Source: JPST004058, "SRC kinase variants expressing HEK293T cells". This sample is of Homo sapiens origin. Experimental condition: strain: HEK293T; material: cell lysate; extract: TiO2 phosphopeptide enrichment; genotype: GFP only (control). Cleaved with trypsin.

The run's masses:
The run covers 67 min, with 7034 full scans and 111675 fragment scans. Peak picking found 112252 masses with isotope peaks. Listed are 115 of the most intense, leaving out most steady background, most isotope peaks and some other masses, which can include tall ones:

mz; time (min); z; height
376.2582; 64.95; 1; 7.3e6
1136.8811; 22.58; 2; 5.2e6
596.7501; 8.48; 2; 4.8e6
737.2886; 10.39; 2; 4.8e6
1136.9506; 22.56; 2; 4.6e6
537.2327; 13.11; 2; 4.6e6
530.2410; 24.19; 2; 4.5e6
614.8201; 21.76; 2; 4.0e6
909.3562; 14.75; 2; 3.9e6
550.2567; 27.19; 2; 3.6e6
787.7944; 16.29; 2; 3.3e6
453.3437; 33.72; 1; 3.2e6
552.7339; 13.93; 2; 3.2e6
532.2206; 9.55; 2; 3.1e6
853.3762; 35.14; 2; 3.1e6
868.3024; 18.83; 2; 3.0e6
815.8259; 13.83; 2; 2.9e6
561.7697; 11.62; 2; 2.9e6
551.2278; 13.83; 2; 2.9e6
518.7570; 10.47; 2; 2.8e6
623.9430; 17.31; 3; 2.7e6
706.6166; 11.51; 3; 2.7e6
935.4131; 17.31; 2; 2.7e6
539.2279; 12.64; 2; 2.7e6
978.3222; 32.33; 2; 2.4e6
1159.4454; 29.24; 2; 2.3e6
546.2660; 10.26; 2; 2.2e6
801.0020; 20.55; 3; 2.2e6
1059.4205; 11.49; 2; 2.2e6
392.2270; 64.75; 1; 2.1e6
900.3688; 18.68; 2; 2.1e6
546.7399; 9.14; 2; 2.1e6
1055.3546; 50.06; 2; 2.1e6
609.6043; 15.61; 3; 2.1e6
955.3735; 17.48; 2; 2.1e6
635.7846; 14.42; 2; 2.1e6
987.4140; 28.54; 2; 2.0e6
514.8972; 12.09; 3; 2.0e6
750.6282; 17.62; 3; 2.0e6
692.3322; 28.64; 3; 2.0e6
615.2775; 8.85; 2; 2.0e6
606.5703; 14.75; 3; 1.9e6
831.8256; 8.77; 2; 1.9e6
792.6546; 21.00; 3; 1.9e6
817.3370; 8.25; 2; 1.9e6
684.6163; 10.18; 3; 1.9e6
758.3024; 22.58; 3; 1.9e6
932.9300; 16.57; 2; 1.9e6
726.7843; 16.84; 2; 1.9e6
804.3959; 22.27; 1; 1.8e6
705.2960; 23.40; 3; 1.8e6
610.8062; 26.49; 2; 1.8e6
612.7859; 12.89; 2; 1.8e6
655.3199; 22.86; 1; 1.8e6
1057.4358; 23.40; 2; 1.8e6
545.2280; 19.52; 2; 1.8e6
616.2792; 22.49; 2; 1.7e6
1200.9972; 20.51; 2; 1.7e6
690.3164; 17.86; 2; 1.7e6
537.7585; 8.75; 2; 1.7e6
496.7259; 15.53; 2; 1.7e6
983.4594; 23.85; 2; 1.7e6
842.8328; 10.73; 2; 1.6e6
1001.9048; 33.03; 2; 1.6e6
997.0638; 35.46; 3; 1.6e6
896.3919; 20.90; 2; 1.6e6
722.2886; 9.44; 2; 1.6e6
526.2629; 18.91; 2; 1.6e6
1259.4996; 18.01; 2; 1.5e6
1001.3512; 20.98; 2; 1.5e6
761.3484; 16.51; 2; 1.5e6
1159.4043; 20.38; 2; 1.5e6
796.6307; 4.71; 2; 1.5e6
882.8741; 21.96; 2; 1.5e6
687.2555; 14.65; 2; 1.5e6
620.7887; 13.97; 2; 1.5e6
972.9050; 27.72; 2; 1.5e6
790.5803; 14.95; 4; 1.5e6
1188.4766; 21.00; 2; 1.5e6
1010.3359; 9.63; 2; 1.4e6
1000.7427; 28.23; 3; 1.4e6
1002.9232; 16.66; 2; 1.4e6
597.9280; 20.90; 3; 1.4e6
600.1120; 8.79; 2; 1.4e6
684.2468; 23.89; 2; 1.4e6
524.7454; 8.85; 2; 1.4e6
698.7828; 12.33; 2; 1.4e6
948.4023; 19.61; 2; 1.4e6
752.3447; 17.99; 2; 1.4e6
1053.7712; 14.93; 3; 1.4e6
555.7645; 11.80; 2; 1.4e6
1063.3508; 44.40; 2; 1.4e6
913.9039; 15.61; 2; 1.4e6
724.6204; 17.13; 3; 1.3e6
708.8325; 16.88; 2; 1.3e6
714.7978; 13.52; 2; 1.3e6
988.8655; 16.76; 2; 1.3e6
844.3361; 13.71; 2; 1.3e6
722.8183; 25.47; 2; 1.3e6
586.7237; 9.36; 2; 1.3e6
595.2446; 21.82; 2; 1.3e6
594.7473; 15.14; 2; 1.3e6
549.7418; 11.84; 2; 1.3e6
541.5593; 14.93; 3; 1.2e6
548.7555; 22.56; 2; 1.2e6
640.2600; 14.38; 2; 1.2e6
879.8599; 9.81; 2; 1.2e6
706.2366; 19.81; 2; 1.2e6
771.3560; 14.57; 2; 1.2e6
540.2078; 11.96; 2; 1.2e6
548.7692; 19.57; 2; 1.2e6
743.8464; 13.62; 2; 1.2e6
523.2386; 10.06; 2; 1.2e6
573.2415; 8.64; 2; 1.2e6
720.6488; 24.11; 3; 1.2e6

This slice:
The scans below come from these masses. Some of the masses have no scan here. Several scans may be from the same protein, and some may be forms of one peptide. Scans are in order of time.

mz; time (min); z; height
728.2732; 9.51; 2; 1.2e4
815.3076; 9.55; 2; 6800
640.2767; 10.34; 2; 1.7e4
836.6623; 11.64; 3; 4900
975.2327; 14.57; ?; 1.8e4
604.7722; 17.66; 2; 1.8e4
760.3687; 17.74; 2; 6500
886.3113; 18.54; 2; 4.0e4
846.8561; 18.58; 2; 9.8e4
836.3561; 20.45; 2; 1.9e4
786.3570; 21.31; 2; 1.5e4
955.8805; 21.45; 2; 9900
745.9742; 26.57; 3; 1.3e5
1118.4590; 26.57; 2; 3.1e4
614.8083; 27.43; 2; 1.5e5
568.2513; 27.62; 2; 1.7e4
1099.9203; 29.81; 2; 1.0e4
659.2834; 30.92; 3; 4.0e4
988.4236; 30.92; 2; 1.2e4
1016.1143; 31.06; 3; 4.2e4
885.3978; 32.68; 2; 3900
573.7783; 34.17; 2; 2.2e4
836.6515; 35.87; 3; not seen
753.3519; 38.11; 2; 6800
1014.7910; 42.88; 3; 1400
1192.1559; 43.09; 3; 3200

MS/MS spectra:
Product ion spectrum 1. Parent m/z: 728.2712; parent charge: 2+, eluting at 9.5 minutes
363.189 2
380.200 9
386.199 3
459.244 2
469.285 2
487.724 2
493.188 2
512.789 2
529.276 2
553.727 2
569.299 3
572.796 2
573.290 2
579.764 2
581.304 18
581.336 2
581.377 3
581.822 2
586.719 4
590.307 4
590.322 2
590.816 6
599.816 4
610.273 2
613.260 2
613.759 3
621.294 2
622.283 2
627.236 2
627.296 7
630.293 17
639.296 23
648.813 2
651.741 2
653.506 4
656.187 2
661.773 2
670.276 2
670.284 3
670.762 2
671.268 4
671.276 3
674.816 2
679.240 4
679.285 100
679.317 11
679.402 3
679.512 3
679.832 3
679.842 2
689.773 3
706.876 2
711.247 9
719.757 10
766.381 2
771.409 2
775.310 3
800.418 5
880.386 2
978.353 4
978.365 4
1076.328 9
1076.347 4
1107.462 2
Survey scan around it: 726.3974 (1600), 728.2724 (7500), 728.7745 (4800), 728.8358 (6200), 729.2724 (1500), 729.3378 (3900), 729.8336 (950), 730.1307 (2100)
Peaks accounted for:
m/z 656.19: y4
m/z 1076.33: y7
m/z 380.20: b3
m/z 978.37: y7-H3PO4
m/z 553.73: y8-H3PO4^2
m/z 459.24: b4-H2O
m/z 627.24: b5-NH3
m/z 679.29: parent-H3PO4^2
m/z 719.76: parent-NH3^2
Putative peptide: NHKPS[Phospho]RS[Phospho]FS[Phospho]R (0.30)
From: Serine/arginine-rich splicing factor 3 (SRSF3, P84103), if the peptide is right

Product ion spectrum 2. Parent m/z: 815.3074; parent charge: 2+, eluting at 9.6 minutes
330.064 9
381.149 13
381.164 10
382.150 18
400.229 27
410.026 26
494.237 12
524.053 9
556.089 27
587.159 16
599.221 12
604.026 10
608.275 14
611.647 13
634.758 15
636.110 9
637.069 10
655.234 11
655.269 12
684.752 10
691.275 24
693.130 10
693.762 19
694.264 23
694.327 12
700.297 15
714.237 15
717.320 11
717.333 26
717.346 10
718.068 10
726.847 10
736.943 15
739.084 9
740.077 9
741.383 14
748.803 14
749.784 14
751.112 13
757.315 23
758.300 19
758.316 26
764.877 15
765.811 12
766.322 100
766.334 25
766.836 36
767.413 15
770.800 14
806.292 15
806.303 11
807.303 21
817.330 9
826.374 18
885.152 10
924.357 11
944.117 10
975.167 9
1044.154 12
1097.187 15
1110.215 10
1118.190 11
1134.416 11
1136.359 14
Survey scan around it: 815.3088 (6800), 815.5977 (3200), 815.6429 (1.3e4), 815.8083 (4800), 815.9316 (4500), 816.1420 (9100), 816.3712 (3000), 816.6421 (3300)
Peaks accounted for:
m/z 400.23: y3
m/z 1136.36: y9
m/z 693.76: y11^2
m/z 381.15: b3
m/z 494.24: b4
m/z 608.28: b5
m/z 924.36: y8-H3PO4
m/z 684.75: y11-H2O^2
m/z 766.32: parent-H3PO4^2
m/z 806.30: parent-H2O^2
m/z 694.26: y11^2 isotope
Putative peptide: DQHLNNSS[Phospho]SS[Phospho]PQR (0.25); alternatively DQHLNNSSS[Phospho]S[Phospho]PQR (0.25); alternatively DQHLNNS[Phospho]SSS[Phospho]PQR (0.25); alternatively DQHLNNS[Phospho]SS[Phospho]SPQR (0.05)
From: Pericentriolar material 1 protein (PCM1, Q15154), if the peptide is right

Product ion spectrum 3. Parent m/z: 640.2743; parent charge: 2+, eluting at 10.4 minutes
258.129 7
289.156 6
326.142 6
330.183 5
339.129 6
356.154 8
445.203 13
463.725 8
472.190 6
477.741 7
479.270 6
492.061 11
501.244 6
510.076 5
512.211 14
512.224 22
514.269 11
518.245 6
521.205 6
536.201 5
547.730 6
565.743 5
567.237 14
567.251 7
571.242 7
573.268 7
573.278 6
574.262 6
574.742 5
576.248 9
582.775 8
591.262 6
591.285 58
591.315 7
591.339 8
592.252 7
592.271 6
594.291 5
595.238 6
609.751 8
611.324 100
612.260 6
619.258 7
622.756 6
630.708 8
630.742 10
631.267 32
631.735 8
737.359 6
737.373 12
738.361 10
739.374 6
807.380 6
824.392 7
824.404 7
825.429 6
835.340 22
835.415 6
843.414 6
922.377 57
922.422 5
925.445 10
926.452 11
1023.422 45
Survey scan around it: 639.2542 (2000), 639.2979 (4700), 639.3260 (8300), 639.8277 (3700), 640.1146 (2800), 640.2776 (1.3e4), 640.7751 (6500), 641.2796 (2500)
Peaks accounted for:
m/z 289.16: y2
m/z 514.27: y5
m/z 611.32: y6
m/z 835.34: y8
m/z 922.38: y9
m/z 1023.42: y10
m/z 512.21: y10^2
m/z 547.73: y11^2
m/z 576.25: y12^2
m/z 445.20: b6
m/z 594.29: y6-NH3
m/z 737.37: y8-H3PO4
m/z 824.40: y9-H3PO4
m/z 925.45: y10-H3PO4
m/z 567.24: y12-H2O^2
m/z 571.24: b8-H3PO4
m/z 565.74: b13-NH3^2
m/z 591.29: parent-H3PO4^2
m/z 631.27: parent-H2O^2
m/z 479.27: int(PPAGR)
m/z 926.45: y10-H3PO4 isotope
Putative peptide: GAGATSGS[Phospho]PPAGRN (0.99)
From: Methylated-DNA--protein-cysteine methyltransferase (MGMT, P16455)

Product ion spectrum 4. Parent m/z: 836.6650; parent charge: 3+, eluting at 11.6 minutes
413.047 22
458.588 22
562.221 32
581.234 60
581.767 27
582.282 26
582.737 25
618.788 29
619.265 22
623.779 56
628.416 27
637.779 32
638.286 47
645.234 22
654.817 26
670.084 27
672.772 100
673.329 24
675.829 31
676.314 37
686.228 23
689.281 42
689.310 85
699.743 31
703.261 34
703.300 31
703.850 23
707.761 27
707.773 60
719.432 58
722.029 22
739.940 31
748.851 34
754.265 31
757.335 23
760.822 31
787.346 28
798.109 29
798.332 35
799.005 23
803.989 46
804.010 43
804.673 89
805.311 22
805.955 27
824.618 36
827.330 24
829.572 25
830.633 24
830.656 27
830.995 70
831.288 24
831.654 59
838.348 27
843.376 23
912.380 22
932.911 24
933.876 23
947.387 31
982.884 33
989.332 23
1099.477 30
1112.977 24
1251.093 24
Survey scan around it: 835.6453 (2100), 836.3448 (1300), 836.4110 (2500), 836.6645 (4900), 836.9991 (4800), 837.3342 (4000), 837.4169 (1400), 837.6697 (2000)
Peaks accounted for:
m/z 686.23: y5
m/z 989.33: y8
m/z 719.43: b6
m/z 637.78: b11^2
m/z 703.30: b12^2
m/z 689.31: y6-H3PO4
m/z 804.01: parent-H3PO4^3
m/z 830.66: parent-H2O^3
m/z 638.29: b11^2 isotope
m/z 831.00: parent-H2O^3 isotope
Putative peptide: PVTHRKSDAS[Phospho]DMNSDTS[Phospho]PSC[Carbamidomethyl]R (0.35); alternatively PVTHRKS[Phospho]DASDMNSDTS[Phospho]PSC[Carbamidomethyl]R (0.35); alternatively PVTHRKSDAS[Phospho]DMNSDTSPS[Phospho]C[Carbamidomethyl]R (0.05); alternatively PVTHRKS[Phospho]DASDMNSDTSPS[Phospho]C[Carbamidomethyl]R (0.05)
From: Proline and serine-rich protein 2 (PROSER2, Q86WR7), if the peptide is right

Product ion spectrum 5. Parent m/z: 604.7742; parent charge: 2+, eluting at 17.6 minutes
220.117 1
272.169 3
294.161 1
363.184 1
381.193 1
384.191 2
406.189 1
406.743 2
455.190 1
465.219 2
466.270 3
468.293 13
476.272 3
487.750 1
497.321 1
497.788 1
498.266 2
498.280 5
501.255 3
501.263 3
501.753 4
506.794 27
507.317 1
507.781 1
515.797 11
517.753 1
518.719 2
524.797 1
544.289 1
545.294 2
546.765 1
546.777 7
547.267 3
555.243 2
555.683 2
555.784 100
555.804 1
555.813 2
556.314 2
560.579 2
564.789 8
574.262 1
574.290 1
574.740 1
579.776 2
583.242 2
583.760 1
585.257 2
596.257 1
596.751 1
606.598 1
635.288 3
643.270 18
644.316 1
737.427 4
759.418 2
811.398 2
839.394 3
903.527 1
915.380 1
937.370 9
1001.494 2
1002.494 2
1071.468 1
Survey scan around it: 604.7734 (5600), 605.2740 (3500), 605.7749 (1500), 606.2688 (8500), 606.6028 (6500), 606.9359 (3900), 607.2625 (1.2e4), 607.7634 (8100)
Peaks accounted for:
m/z 272.17: y2
m/z 468.29: y4
m/z 635.29: y5
m/z 915.38: y7
m/z 1071.47: y8
m/z 937.37: b7
m/z 363.18: b3-H3PO4
m/z 476.27: b4-H3PO4
m/z 643.27: b5-H3PO4
m/z 839.39: b7-H3PO4
m/z 555.78: parent-H3PO4^2
m/z 596.26: parent-NH3^2
Putative peptide: HRS[Phospho]LS[Phospho]PVPR (0.99)
From: BCLAF1 and THRAP3 family member 3 (BCLAF3, A2AJT9)

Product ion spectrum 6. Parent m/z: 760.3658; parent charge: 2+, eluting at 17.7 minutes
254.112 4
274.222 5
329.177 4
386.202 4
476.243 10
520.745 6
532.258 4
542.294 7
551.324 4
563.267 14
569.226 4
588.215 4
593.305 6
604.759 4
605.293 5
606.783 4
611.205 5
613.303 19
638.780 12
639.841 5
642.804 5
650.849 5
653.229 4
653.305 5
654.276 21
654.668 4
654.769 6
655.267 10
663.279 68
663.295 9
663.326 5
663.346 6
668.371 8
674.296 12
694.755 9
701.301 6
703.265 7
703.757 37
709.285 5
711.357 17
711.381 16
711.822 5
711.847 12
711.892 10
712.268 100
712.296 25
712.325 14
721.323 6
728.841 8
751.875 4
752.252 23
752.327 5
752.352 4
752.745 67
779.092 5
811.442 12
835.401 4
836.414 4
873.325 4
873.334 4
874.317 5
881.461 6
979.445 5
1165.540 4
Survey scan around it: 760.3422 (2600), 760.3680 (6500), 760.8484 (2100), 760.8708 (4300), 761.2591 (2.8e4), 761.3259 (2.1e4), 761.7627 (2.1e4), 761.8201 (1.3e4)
Peaks accounted for:
m/z 811.44: y8
m/z 542.29: b5
m/z 709.29: b6
m/z 711.38: parent-H3PO4^2
Putative peptide: DANIKS[Phospho]PTAQAAPR (0.60)
From: Isoform 2 of KH domain-containing RNA-binding protein QKI (QKI, Q96PU8-3) (or a close relative), if the peptide is right

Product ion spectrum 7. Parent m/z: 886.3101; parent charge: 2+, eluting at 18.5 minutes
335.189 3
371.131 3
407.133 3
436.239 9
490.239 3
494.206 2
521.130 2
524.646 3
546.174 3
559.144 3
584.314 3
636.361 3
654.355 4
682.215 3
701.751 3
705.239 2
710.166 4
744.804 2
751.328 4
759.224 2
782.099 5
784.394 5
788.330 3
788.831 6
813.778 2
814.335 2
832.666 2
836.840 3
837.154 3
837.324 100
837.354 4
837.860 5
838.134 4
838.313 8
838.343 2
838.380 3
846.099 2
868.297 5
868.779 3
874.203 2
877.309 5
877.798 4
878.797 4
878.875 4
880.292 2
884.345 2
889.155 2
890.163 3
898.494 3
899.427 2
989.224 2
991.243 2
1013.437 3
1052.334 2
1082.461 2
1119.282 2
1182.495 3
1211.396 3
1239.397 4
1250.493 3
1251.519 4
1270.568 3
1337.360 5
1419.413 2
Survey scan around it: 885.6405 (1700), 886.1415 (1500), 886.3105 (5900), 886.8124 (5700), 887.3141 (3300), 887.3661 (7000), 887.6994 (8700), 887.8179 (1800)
Peaks accounted for:
m/z 335.19: y3
m/z 436.24: y4
m/z 654.36: y6
m/z 1013.44: y9
m/z 521.13: b4
m/z 874.20: b7
m/z 989.22: b8
m/z 1082.46: y10-H3PO4
m/z 494.21: b5-H3PO4
m/z 546.17: b10-H3PO4^2
m/z 1419.41: b12-H2O
m/z 837.32: parent-H3PO4^2
m/z 877.31: parent-H2O^2
m/z 877.80: parent-NH3^2
Putative peptide: T[Phospho]HSDAS[Phospho]DDEAFTTSK (0.55); alternatively THS[Phospho]DAS[Phospho]DDEAFTTSK (0.40)
From: Rho GTPase-activating protein 5 (ARHGAP5, Q13017)

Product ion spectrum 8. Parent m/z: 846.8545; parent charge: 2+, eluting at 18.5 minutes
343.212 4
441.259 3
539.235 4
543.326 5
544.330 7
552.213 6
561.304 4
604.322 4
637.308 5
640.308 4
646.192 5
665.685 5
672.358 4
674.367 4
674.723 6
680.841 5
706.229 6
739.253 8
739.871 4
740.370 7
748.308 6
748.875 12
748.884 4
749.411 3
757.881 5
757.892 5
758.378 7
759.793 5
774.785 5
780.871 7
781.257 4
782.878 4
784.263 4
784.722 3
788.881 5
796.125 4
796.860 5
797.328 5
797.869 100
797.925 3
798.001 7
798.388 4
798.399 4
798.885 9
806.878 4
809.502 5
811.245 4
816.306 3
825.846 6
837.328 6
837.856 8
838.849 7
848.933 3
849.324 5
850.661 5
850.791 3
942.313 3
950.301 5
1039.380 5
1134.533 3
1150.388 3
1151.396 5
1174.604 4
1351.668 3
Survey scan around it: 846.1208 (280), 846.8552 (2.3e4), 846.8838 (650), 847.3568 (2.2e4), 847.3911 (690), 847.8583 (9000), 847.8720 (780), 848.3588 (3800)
Peaks accounted for:
m/z 343.21: y3
m/z 543.33: y5
m/z 672.36: y6
m/z 539.24: b4
m/z 706.23: b5
m/z 950.30: b7
m/z 1150.39: b9
m/z 759.79: b13^2
m/z 441.26: b4-H3PO4
m/z 797.87: parent-H3PO4^2
m/z 837.86: parent-H2O^2
Putative peptide: KRS[Phospho]SS[Phospho]EDAESLAPR (0.55); alternatively KRSS[Phospho]S[Phospho]EDAESLAPR (0.40)
From: La-related protein 7 (LARP7, Q4G0J3)

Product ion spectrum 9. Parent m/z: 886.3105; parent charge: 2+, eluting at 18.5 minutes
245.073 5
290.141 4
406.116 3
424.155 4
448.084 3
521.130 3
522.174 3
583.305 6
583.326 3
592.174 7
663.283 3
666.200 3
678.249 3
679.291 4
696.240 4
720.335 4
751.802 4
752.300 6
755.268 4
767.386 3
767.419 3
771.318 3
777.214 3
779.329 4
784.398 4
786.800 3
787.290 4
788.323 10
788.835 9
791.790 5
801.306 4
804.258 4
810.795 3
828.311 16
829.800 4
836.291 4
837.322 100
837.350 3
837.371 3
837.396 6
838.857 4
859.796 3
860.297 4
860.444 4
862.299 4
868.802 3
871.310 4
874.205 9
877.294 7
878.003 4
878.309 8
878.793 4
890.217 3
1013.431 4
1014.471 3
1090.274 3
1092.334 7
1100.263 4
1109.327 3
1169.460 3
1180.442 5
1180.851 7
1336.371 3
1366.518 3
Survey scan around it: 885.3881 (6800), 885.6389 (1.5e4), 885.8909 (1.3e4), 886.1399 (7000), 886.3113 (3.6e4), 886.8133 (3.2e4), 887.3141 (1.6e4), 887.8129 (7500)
Peaks accounted for:
m/z 583.31: y5
m/z 1013.43: y9
m/z 1180.44: y10
m/z 1366.52: y12
m/z 406.12: b3
m/z 521.13: b4
m/z 592.17: b5
m/z 874.21: b7
m/z 1336.37: b11
m/z 786.80: y14-H3PO4^2
m/z 1100.26: b9-H2O
m/z 804.26: b14-H2O^2
m/z 837.32: parent-H3PO4^2
m/z 877.29: parent-H2O^2
Putative peptide: THS[Phospho]DAS[Phospho]DDEAFTTSK (0.60); alternatively T[Phospho]HSDAS[Phospho]DDEAFTTSK (0.35)
From: Rho GTPase-activating protein 5 (ARHGAP5, Q13017)

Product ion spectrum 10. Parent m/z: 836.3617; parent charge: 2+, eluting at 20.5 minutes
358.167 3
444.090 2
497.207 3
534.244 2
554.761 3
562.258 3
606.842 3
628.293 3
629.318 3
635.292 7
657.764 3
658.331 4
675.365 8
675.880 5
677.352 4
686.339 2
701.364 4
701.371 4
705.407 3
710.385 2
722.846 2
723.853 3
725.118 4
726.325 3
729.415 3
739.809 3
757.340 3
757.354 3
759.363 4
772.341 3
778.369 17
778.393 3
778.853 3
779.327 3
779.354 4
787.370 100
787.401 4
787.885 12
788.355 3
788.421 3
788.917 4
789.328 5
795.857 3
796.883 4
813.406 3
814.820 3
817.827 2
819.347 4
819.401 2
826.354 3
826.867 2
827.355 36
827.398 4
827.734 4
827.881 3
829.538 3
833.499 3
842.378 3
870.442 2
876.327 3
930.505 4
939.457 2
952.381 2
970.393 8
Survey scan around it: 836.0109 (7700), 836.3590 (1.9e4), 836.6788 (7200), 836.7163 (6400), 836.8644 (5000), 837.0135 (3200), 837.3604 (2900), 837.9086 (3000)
Peaks accounted for:
m/z 534.24: y4
m/z 635.29: y5
m/z 757.35: b6
m/z 870.44: b7
m/z 722.85: y12-H3PO4^2
m/z 497.21: b4-H2O
m/z 939.46: b8-H3PO4
m/z 787.37: parent-H3PO4^2
m/z 827.36: parent-H2O^2
Putative peptide: ENRDIEIS[Phospho]TEEEK (0.98)
From: La-related protein 7 (LARP7, Q4G0J3)

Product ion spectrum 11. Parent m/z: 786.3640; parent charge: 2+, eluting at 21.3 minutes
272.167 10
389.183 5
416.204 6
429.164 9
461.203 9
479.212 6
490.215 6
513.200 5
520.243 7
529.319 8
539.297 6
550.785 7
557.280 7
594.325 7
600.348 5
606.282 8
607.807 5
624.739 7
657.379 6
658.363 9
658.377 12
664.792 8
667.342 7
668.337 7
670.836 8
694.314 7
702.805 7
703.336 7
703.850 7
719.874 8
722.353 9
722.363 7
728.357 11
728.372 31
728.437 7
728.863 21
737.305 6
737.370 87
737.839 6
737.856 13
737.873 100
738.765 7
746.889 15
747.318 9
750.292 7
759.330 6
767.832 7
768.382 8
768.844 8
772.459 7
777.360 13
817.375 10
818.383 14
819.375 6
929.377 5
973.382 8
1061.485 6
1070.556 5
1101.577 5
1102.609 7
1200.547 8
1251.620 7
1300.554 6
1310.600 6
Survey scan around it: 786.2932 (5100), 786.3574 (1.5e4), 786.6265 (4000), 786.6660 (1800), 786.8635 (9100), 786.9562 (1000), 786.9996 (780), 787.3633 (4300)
Peaks accounted for:
m/z 272.17: y2
m/z 529.32: y4
m/z 600.35: y5
m/z 657.38: y6
m/z 737.84: y13^2
m/z 461.20: b4
m/z 1300.55: b12
m/z 550.79: y11-H3PO4^2
m/z 817.38: b8-H3PO4
m/z 737.37: parent-H3PO4^2
m/z 777.36: parent-H2O^2
m/z 737.87: parent-H3PO4^2 isotope
Putative peptide: PFESSSS[Phospho]IGAEKPR (0.25); alternatively PFESS[Phospho]SSIGAEKPR (0.20); alternatively PFESSS[Phospho]SIGAEKPR (0.20); alternatively PFES[Phospho]SSSIGAEKPR (0.05)
From: Pericentriolar material 1 protein (PCM1, Q15154), if the peptide is right

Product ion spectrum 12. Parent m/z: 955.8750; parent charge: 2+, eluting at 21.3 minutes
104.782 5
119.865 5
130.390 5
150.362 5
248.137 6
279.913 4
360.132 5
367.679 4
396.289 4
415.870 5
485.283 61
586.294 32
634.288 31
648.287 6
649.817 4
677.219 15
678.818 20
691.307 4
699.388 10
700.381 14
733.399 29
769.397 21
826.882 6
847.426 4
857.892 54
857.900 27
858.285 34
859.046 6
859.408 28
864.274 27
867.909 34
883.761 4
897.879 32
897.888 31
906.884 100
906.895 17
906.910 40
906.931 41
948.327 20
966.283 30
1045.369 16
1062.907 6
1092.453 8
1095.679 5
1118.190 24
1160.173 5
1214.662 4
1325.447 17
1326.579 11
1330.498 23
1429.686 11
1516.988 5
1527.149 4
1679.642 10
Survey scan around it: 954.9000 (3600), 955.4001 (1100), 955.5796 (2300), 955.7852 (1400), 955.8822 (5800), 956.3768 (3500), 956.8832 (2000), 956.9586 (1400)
Peaks accounted for:
m/z 485.28: y5
m/z 948.33: y8
m/z 1045.37: y9
m/z 1325.45: y11
m/z 586.29: b5
m/z 699.39: b6
m/z 1092.45: b9
m/z 1679.64: b14
m/z 906.88: parent-H3PO4^2
Putative peptide: RVTNDIS[Phospho]PES[Phospho]S[Phospho]PGVGR (0.65)
From: Pericentriolar material 1 protein (PCM1, Q15154), if the peptide is right

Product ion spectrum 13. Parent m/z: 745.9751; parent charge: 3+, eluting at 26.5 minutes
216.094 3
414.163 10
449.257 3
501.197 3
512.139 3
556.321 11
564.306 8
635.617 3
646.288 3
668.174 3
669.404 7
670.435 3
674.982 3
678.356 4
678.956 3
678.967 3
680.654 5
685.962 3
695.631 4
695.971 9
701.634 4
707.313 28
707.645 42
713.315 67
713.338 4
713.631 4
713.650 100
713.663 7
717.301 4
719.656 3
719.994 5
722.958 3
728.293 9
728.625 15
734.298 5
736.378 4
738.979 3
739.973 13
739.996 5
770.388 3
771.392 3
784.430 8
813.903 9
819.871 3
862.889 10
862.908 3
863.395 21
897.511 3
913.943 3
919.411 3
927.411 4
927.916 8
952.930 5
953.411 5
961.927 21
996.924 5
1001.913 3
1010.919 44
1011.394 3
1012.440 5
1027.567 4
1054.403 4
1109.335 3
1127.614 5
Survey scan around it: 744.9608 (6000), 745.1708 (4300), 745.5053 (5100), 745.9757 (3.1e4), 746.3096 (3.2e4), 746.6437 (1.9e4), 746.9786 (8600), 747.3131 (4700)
Peaks accounted for:
m/z 556.32: y5
m/z 669.40: y6
m/z 784.43: y7
m/z 897.51: y8
m/z 449.26: y8^2
m/z 1127.61: y10
m/z 564.31: y10^2
m/z 678.36: y12^2
m/z 862.89: y15^2
m/z 927.41: y16^2
m/z 1010.92: y17^2
m/z 216.09: b2
m/z 512.14: b4
m/z 770.39: y14-H3PO4^2
m/z 813.90: y15-H3PO4^2
m/z 961.93: y17-H3PO4^2
m/z 1001.91: y17-H2O^2
m/z 414.16: b4-H3PO4
m/z 501.20: b5-H3PO4
m/z 713.32: parent-H3PO4^3
m/z 739.97: parent-H2O^3
m/z 713.65: parent-H3PO4^3 isotope
m/z 927.92: y16^2 isotope
Putative peptide: SQS[Phospho]ESS[Phospho]DEVTELDLSHGKK (0.95)
From: C2 domain-containing protein 5 (C2CD5, Q86YS7)

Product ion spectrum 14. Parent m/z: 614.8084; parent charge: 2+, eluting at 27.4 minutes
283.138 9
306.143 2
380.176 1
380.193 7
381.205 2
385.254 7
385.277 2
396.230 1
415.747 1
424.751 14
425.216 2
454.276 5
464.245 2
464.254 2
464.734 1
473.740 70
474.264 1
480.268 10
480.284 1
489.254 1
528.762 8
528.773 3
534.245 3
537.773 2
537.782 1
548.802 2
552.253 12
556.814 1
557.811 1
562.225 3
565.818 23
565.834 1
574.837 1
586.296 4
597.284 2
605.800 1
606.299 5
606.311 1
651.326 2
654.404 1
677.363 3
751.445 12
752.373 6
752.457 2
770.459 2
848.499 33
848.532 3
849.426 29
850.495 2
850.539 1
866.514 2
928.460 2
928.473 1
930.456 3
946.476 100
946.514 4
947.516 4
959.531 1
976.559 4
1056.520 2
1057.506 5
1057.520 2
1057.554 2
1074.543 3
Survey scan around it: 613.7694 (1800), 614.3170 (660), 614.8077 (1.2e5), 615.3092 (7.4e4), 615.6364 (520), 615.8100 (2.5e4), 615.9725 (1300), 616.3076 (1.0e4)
Peaks accounted for:
m/z 385.25: y3
m/z 552.25: y4
m/z 651.33: y5
m/z 752.37: y6
m/z 849.43: y7
m/z 425.22: y7^2
m/z 946.48: y8
m/z 473.74: y8^2
m/z 1074.54: y9
m/z 537.77: y9^2
m/z 586.30: y10^2
m/z 283.14: b3
m/z 380.19: b4
m/z 677.36: b7
m/z 454.28: y4-H3PO4
m/z 534.25: y4-H2O
m/z 654.40: y6-H3PO4
m/z 751.45: y7-H3PO4
m/z 848.50: y8-H3PO4
m/z 928.46: y8-H2O
m/z 424.75: y8-H3PO4^2
m/z 464.73: y8-H2O^2
m/z 976.56: y9-H3PO4
m/z 1056.52: y9-H2O
m/z 1057.51: y9-NH3
m/z 528.76: y9-H2O^2
m/z 565.82: parent-H3PO4^2
m/z 605.80: parent-H2O^2
m/z 606.30: parent-NH3^2
m/z 562.23: int(PPTVS[Phospho])
m/z 1057.52: y9-H2O isotope
Putative peptide: GPQPPTVS[Phospho]PIR (0.99)
From: 28S rRNA (cytosine(4447)-C(5))-methyltransferase (NOP2, P46087)

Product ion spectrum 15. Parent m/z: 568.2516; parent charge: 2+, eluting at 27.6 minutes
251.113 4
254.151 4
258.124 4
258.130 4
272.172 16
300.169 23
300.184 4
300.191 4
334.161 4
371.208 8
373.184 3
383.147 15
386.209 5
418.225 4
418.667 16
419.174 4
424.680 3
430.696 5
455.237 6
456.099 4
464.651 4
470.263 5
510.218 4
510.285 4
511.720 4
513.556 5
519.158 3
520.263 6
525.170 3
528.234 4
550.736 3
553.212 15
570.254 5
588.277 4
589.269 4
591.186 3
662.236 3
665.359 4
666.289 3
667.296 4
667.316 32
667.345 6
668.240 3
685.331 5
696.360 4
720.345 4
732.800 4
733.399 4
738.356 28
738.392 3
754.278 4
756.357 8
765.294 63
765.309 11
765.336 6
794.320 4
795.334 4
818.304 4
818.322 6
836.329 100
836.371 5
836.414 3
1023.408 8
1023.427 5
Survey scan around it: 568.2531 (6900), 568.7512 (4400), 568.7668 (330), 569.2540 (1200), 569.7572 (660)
Peaks accounted for:
m/z 386.21: y3
m/z 553.21: y4
m/z 668.24: y5
m/z 765.29: y6
m/z 383.15: y6^2
m/z 836.33: y7
m/z 418.67: y7^2
m/z 300.17: b2
m/z 371.21: b3
m/z 455.24: y4-H3PO4
m/z 570.25: y5-H3PO4
m/z 667.32: y6-H3PO4
m/z 334.16: y6-H3PO4^2
m/z 738.36: y7-H3PO4
m/z 818.32: y7-H2O
m/z 272.17: a2
m/z 258.12: int(WA)
Putative peptide: LWAPDS[Phospho]PNR (0.99)
From: Phospholipase A-2-activating protein (PLAA, Q9Y263)

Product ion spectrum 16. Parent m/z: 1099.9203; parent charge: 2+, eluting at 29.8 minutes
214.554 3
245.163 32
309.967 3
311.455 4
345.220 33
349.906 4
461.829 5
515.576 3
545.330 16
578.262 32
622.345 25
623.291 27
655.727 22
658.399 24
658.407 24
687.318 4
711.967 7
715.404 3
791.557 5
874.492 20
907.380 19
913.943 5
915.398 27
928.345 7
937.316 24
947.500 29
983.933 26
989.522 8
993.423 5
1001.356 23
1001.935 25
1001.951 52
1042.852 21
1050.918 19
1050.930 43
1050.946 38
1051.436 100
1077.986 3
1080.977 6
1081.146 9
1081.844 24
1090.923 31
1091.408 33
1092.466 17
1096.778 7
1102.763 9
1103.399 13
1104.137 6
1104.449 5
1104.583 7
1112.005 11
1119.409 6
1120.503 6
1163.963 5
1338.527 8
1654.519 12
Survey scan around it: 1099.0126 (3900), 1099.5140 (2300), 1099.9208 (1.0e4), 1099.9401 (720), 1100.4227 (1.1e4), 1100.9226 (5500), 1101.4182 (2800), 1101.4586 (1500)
Peaks accounted for: none
Putative peptide: no confident match

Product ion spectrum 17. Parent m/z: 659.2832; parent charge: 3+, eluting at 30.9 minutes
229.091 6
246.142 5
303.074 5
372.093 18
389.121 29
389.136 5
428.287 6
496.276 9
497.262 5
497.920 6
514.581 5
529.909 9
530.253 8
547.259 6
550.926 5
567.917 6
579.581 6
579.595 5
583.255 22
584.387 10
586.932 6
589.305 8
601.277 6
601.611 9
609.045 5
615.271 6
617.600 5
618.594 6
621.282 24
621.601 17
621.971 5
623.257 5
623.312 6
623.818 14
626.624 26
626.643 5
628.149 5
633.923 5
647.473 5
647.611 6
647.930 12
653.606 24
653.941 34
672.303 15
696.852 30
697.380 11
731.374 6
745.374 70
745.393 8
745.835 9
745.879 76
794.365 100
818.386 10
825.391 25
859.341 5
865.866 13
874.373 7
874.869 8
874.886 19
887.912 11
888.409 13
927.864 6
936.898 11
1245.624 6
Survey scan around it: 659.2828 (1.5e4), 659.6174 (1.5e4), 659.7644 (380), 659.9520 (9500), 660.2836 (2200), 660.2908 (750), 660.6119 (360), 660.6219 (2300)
Peaks accounted for:
m/z 428.29: y4
m/z 584.39: y5
m/z 672.30: y11^2
m/z 745.84: y12^2
m/z 794.37: y13^2
m/z 529.91: y13^3
m/z 874.37: y14^2
m/z 583.26: y14^3
m/z 229.09: b2
m/z 389.12: b3
m/z 1245.62: y11-H3PO4
m/z 623.31: y11-H3PO4^2
m/z 696.85: y12-H3PO4^2
m/z 745.37: y13-H3PO4^2
m/z 825.39: y14-H3PO4^2
m/z 865.87: y14-NH3^2
m/z 372.09: b3-NH3
m/z 626.62: parent-H3PO4^3
m/z 653.61: parent-NH3^3
m/z 653.94: parent-NH3^3 isotope
m/z 745.88: y13-H3PO4^2 isotope
m/z 874.87: y14^2 isotope
Putative peptide: NNC[Carbamidomethyl]PFS[Phospho]ADENYRPLAK (0.90)
From: Pericentriolar material 1 protein (PCM1, Q15154)

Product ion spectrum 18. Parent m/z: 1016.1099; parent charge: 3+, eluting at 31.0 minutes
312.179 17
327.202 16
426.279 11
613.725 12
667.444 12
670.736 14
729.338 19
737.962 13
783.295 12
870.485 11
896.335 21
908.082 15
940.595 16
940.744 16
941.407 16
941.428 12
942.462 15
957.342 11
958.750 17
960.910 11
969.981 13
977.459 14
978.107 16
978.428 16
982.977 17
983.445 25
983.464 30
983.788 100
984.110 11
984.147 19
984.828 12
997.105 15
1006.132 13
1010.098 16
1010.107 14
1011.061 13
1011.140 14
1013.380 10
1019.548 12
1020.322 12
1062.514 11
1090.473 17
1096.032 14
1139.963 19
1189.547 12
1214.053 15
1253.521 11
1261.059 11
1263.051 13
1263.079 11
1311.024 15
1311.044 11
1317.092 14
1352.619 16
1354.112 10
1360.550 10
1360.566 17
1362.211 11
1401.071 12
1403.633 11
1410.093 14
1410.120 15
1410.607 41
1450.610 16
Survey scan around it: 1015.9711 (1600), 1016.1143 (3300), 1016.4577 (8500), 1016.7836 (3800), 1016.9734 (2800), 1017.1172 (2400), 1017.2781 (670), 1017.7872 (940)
Peaks accounted for:
m/z 670.74: y11^2
m/z 783.30: y13^2
m/z 896.34: y15^2
m/z 1253.52: y21^2
m/z 1311.02: y22^2
m/z 1360.57: y23^2
m/z 1410.09: y24^2
m/z 327.20: b3
m/z 426.28: b4
m/z 1401.07: b24^2
m/z 1450.61: b25^2
m/z 1090.47: y19-H3PO4^2
m/z 1096.03: b20-H3PO4^2
m/z 983.45: parent-H3PO4^3
m/z 1010.11: parent-H2O^3
m/z 1410.61: y24^2 isotope
Putative peptide: NIVVDDITEQKPEPQDDGKS[Phospho]TES[Phospho]DVK (0.50); alternatively NIVVDDITEQKPEPQDDGKS[Phospho]T[Phospho]ESDVK (0.25); alternatively NIVVDDITEQKPEPQDDGKST[Phospho]ES[Phospho]DVK (0.15)
From: Ribosomal biogenesis protein LAS1L (LAS1L, Q9Y4W2)

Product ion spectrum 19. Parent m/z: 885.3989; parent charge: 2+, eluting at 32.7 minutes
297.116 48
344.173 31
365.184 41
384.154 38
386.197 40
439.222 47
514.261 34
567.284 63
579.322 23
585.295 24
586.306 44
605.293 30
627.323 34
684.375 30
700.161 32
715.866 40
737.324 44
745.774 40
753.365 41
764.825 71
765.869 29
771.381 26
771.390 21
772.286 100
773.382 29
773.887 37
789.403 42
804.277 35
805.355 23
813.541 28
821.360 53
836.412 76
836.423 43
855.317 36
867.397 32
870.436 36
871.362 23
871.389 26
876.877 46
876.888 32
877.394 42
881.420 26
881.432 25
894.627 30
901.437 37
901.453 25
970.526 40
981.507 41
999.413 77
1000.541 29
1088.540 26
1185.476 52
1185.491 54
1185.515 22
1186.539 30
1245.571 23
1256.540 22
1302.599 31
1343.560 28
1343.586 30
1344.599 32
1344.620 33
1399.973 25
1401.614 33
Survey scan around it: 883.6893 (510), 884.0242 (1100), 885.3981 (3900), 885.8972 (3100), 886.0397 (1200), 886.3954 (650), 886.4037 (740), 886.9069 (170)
Peaks accounted for:
m/z 605.29: y5
m/z 772.29: y6
m/z 871.36: y7
m/z 999.41: y8
m/z 1185.49: y9
m/z 1256.54: y10
m/z 1343.56: y11
m/z 764.83: y13^2
m/z 821.36: y14^2
m/z 514.26: b6
m/z 585.30: b7
m/z 771.38: b8
m/z 773.38: y7-H3PO4
m/z 901.44: y8-H3PO4
m/z 1245.57: y11-H3PO4
m/z 1302.60: y12-H3PO4
m/z 567.28: b7-H2O
m/z 753.37: b8-H2O
m/z 881.43: b9-H2O
m/z 836.41: parent-H3PO4^2
m/z 876.89: parent-NH3^2
m/z 877.39: parent-NH3^2 isotope
Putative peptide: GALQGSAWQVS[Phospho]SEDVR (0.90); alternatively GALQGSAWQVSS[Phospho]EDVR (0.05)
From: Ribosomal biogenesis protein LAS1L (LAS1L, Q9Y4W2)

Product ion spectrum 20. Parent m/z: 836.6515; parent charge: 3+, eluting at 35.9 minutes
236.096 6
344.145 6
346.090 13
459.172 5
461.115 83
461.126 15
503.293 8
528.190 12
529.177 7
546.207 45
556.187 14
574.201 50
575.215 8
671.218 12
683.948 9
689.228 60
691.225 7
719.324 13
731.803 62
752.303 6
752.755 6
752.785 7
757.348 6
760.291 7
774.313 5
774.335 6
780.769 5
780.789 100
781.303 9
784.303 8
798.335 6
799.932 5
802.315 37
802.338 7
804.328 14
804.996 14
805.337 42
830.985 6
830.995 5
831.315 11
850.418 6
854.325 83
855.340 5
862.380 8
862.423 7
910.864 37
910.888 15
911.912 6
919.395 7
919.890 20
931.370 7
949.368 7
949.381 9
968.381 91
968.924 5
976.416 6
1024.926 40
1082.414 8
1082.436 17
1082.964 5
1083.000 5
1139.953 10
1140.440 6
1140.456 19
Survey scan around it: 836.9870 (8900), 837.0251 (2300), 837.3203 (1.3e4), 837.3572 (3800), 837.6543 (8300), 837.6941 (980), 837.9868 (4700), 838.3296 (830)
Peaks accounted for: none
Putative peptide: not identified

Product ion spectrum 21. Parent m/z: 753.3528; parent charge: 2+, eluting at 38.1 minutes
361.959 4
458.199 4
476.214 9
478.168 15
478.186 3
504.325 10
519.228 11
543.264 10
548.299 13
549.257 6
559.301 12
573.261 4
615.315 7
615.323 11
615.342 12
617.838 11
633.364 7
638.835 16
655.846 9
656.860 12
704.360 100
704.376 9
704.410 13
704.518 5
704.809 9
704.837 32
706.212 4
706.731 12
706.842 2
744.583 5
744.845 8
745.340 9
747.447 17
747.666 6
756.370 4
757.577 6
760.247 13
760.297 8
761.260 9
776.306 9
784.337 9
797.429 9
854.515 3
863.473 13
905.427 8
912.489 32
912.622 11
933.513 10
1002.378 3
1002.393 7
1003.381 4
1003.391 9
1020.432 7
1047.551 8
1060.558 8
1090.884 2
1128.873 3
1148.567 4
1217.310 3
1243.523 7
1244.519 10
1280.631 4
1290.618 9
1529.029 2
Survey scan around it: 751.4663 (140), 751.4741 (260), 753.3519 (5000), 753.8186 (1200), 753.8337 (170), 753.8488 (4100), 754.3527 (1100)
Peaks accounted for:
m/z 504.33: y4
m/z 633.36: y5
m/z 1047.55: y9
m/z 760.25: b6
m/z 1002.38: b8
m/z 615.34: y5-H2O
m/z 476.21: b4-H3PO4
m/z 704.36: parent-H3PO4^2
m/z 744.85: parent-NH3^2
m/z 745.34: parent-NH3^2 isotope
Putative peptide: KYS[Phospho]DADIEPFLK (0.80); alternatively KY[Phospho]SDADIEPFLK (0.10)
From: Cytoskeleton-associated protein 5 (CKAP5, Q14008)

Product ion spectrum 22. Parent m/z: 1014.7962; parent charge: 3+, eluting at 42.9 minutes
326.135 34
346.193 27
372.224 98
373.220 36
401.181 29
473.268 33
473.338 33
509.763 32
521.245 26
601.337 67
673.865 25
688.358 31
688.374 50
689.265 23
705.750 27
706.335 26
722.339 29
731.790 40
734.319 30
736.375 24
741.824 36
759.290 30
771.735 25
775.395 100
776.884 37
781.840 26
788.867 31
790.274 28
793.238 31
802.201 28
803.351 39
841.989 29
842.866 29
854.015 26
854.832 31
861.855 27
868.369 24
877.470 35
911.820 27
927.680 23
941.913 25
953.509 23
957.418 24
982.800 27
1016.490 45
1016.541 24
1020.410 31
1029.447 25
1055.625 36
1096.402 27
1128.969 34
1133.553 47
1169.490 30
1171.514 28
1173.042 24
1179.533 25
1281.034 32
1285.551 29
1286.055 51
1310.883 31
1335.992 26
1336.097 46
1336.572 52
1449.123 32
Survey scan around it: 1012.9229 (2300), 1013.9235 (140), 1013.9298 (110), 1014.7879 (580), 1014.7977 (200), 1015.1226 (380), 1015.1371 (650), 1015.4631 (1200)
Peaks accounted for:
m/z 372.22: y3
m/z 473.27: y4
m/z 601.34: y5
m/z 688.36: y6
m/z 775.40: y7
m/z 788.87: y14^2
m/z 1336.57: y23^2
m/z 1285.55: b22^2
m/z 1336.10: b23^2
m/z 521.25: b9-H3PO4^2
m/z 1169.49: b20-NH3^2
m/z 1286.06: b22^2 isotope
Putative peptide: IEKLS[Phospho]DDEEVDITDEVDELSSQTPQK (0.90)
From: Deubiquitinase MYSM1 (MYSM1, Q5VVJ2)

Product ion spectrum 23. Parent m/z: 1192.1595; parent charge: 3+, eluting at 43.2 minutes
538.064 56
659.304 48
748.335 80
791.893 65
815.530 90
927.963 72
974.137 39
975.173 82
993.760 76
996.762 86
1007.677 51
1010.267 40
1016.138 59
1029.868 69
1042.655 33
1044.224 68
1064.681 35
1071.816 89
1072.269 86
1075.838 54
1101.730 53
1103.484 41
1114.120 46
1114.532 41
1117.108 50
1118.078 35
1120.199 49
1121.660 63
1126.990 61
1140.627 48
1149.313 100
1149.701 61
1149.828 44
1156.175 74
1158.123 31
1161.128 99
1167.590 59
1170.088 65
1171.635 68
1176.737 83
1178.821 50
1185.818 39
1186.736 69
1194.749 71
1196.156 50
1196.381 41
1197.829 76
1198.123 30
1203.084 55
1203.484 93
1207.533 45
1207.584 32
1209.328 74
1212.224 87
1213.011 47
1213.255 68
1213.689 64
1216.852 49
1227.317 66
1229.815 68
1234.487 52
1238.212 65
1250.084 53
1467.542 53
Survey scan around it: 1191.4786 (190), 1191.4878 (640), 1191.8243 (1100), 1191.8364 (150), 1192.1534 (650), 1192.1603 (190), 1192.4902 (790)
Peaks accounted for: none
Putative peptide: no confident match

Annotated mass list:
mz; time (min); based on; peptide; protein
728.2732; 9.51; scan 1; NHKPS[Phospho]RS[Phospho]FS[Phospho]R (only a guess); SRSF3, if the peptide is right
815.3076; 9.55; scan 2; DQHLNNSS[Phospho]SS[Phospho]PQR (only a guess); PCM1, if the peptide is right
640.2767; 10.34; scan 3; GAGATSGS[Phospho]PPAGRN; MGMT
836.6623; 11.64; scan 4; PVTHRKSDAS[Phospho]DMNSDTS[Phospho]PSC[Carbamidomethyl]R (only a guess); PROSER2, if the peptide is right
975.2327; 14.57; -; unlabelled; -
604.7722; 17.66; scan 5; HRS[Phospho]LS[Phospho]PVPR; BCLAF3
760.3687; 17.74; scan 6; DANIKS[Phospho]PTAQAAPR (uncertain); QKI (or a close relative), if the peptide is right
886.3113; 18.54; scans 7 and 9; THS[Phospho]DAS[Phospho]DDEAFTTSK (site uncertain); ARHGAP5
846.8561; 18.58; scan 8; KRS[Phospho]SS[Phospho]EDAESLAPR (site uncertain); LARP7
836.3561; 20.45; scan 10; ENRDIEIS[Phospho]TEEEK; LARP7
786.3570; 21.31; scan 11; PFESSSS[Phospho]IGAEKPR (only a guess); PCM1, if the peptide is right
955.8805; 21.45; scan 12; RVTNDIS[Phospho]PES[Phospho]S[Phospho]PGVGR (uncertain); PCM1, if the peptide is right
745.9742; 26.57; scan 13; SQS[Phospho]ESS[Phospho]DEVTELDLSHGKK; C2CD5
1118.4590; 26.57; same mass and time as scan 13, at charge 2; SQS[Phospho]ESS[Phospho]DEVTELDLSHGKK; C2CD5
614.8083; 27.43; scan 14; GPQPPTVS[Phospho]PIR; NOP2
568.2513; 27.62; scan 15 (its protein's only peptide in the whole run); LWAPDS[Phospho]PNR; PLAA (rests on one peptide)
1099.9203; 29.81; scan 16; unlabelled; -
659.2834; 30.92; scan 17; NNC[Carbamidomethyl]PFS[Phospho]ADENYRPLAK; PCM1
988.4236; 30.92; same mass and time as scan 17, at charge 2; NNC[Carbamidomethyl]PFS[Phospho]ADENYRPLAK; PCM1
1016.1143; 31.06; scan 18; NIVVDDITEQKPEPQDDGKS[Phospho]TES[Phospho]DVK (site uncertain); LAS1L
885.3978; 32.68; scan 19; GALQGSAWQVS[Phospho]SEDVR (site uncertain); LAS1L
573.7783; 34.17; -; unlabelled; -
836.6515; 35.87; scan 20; unlabelled; -
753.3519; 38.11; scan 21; KYS[Phospho]DADIEPFLK (site uncertain); CKAP5
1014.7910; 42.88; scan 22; IEKLS[Phospho]DDEEVDITDEVDELSSQTPQK; MYSM1
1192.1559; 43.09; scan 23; unlabelled; -

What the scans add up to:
- Scans 8 and 10: 2 peptides of La-related protein 7 (LARP7, Q4G0J3). These scans cover residues 296-309 and 330-342 of its 582 residues.
- Scans 18 and 19: 2 peptides of Ribosomal biogenesis protein LAS1L (LAS1L, Q9Y4W2). These scans cover residues 216-241 and 631-646 of its 734 residues.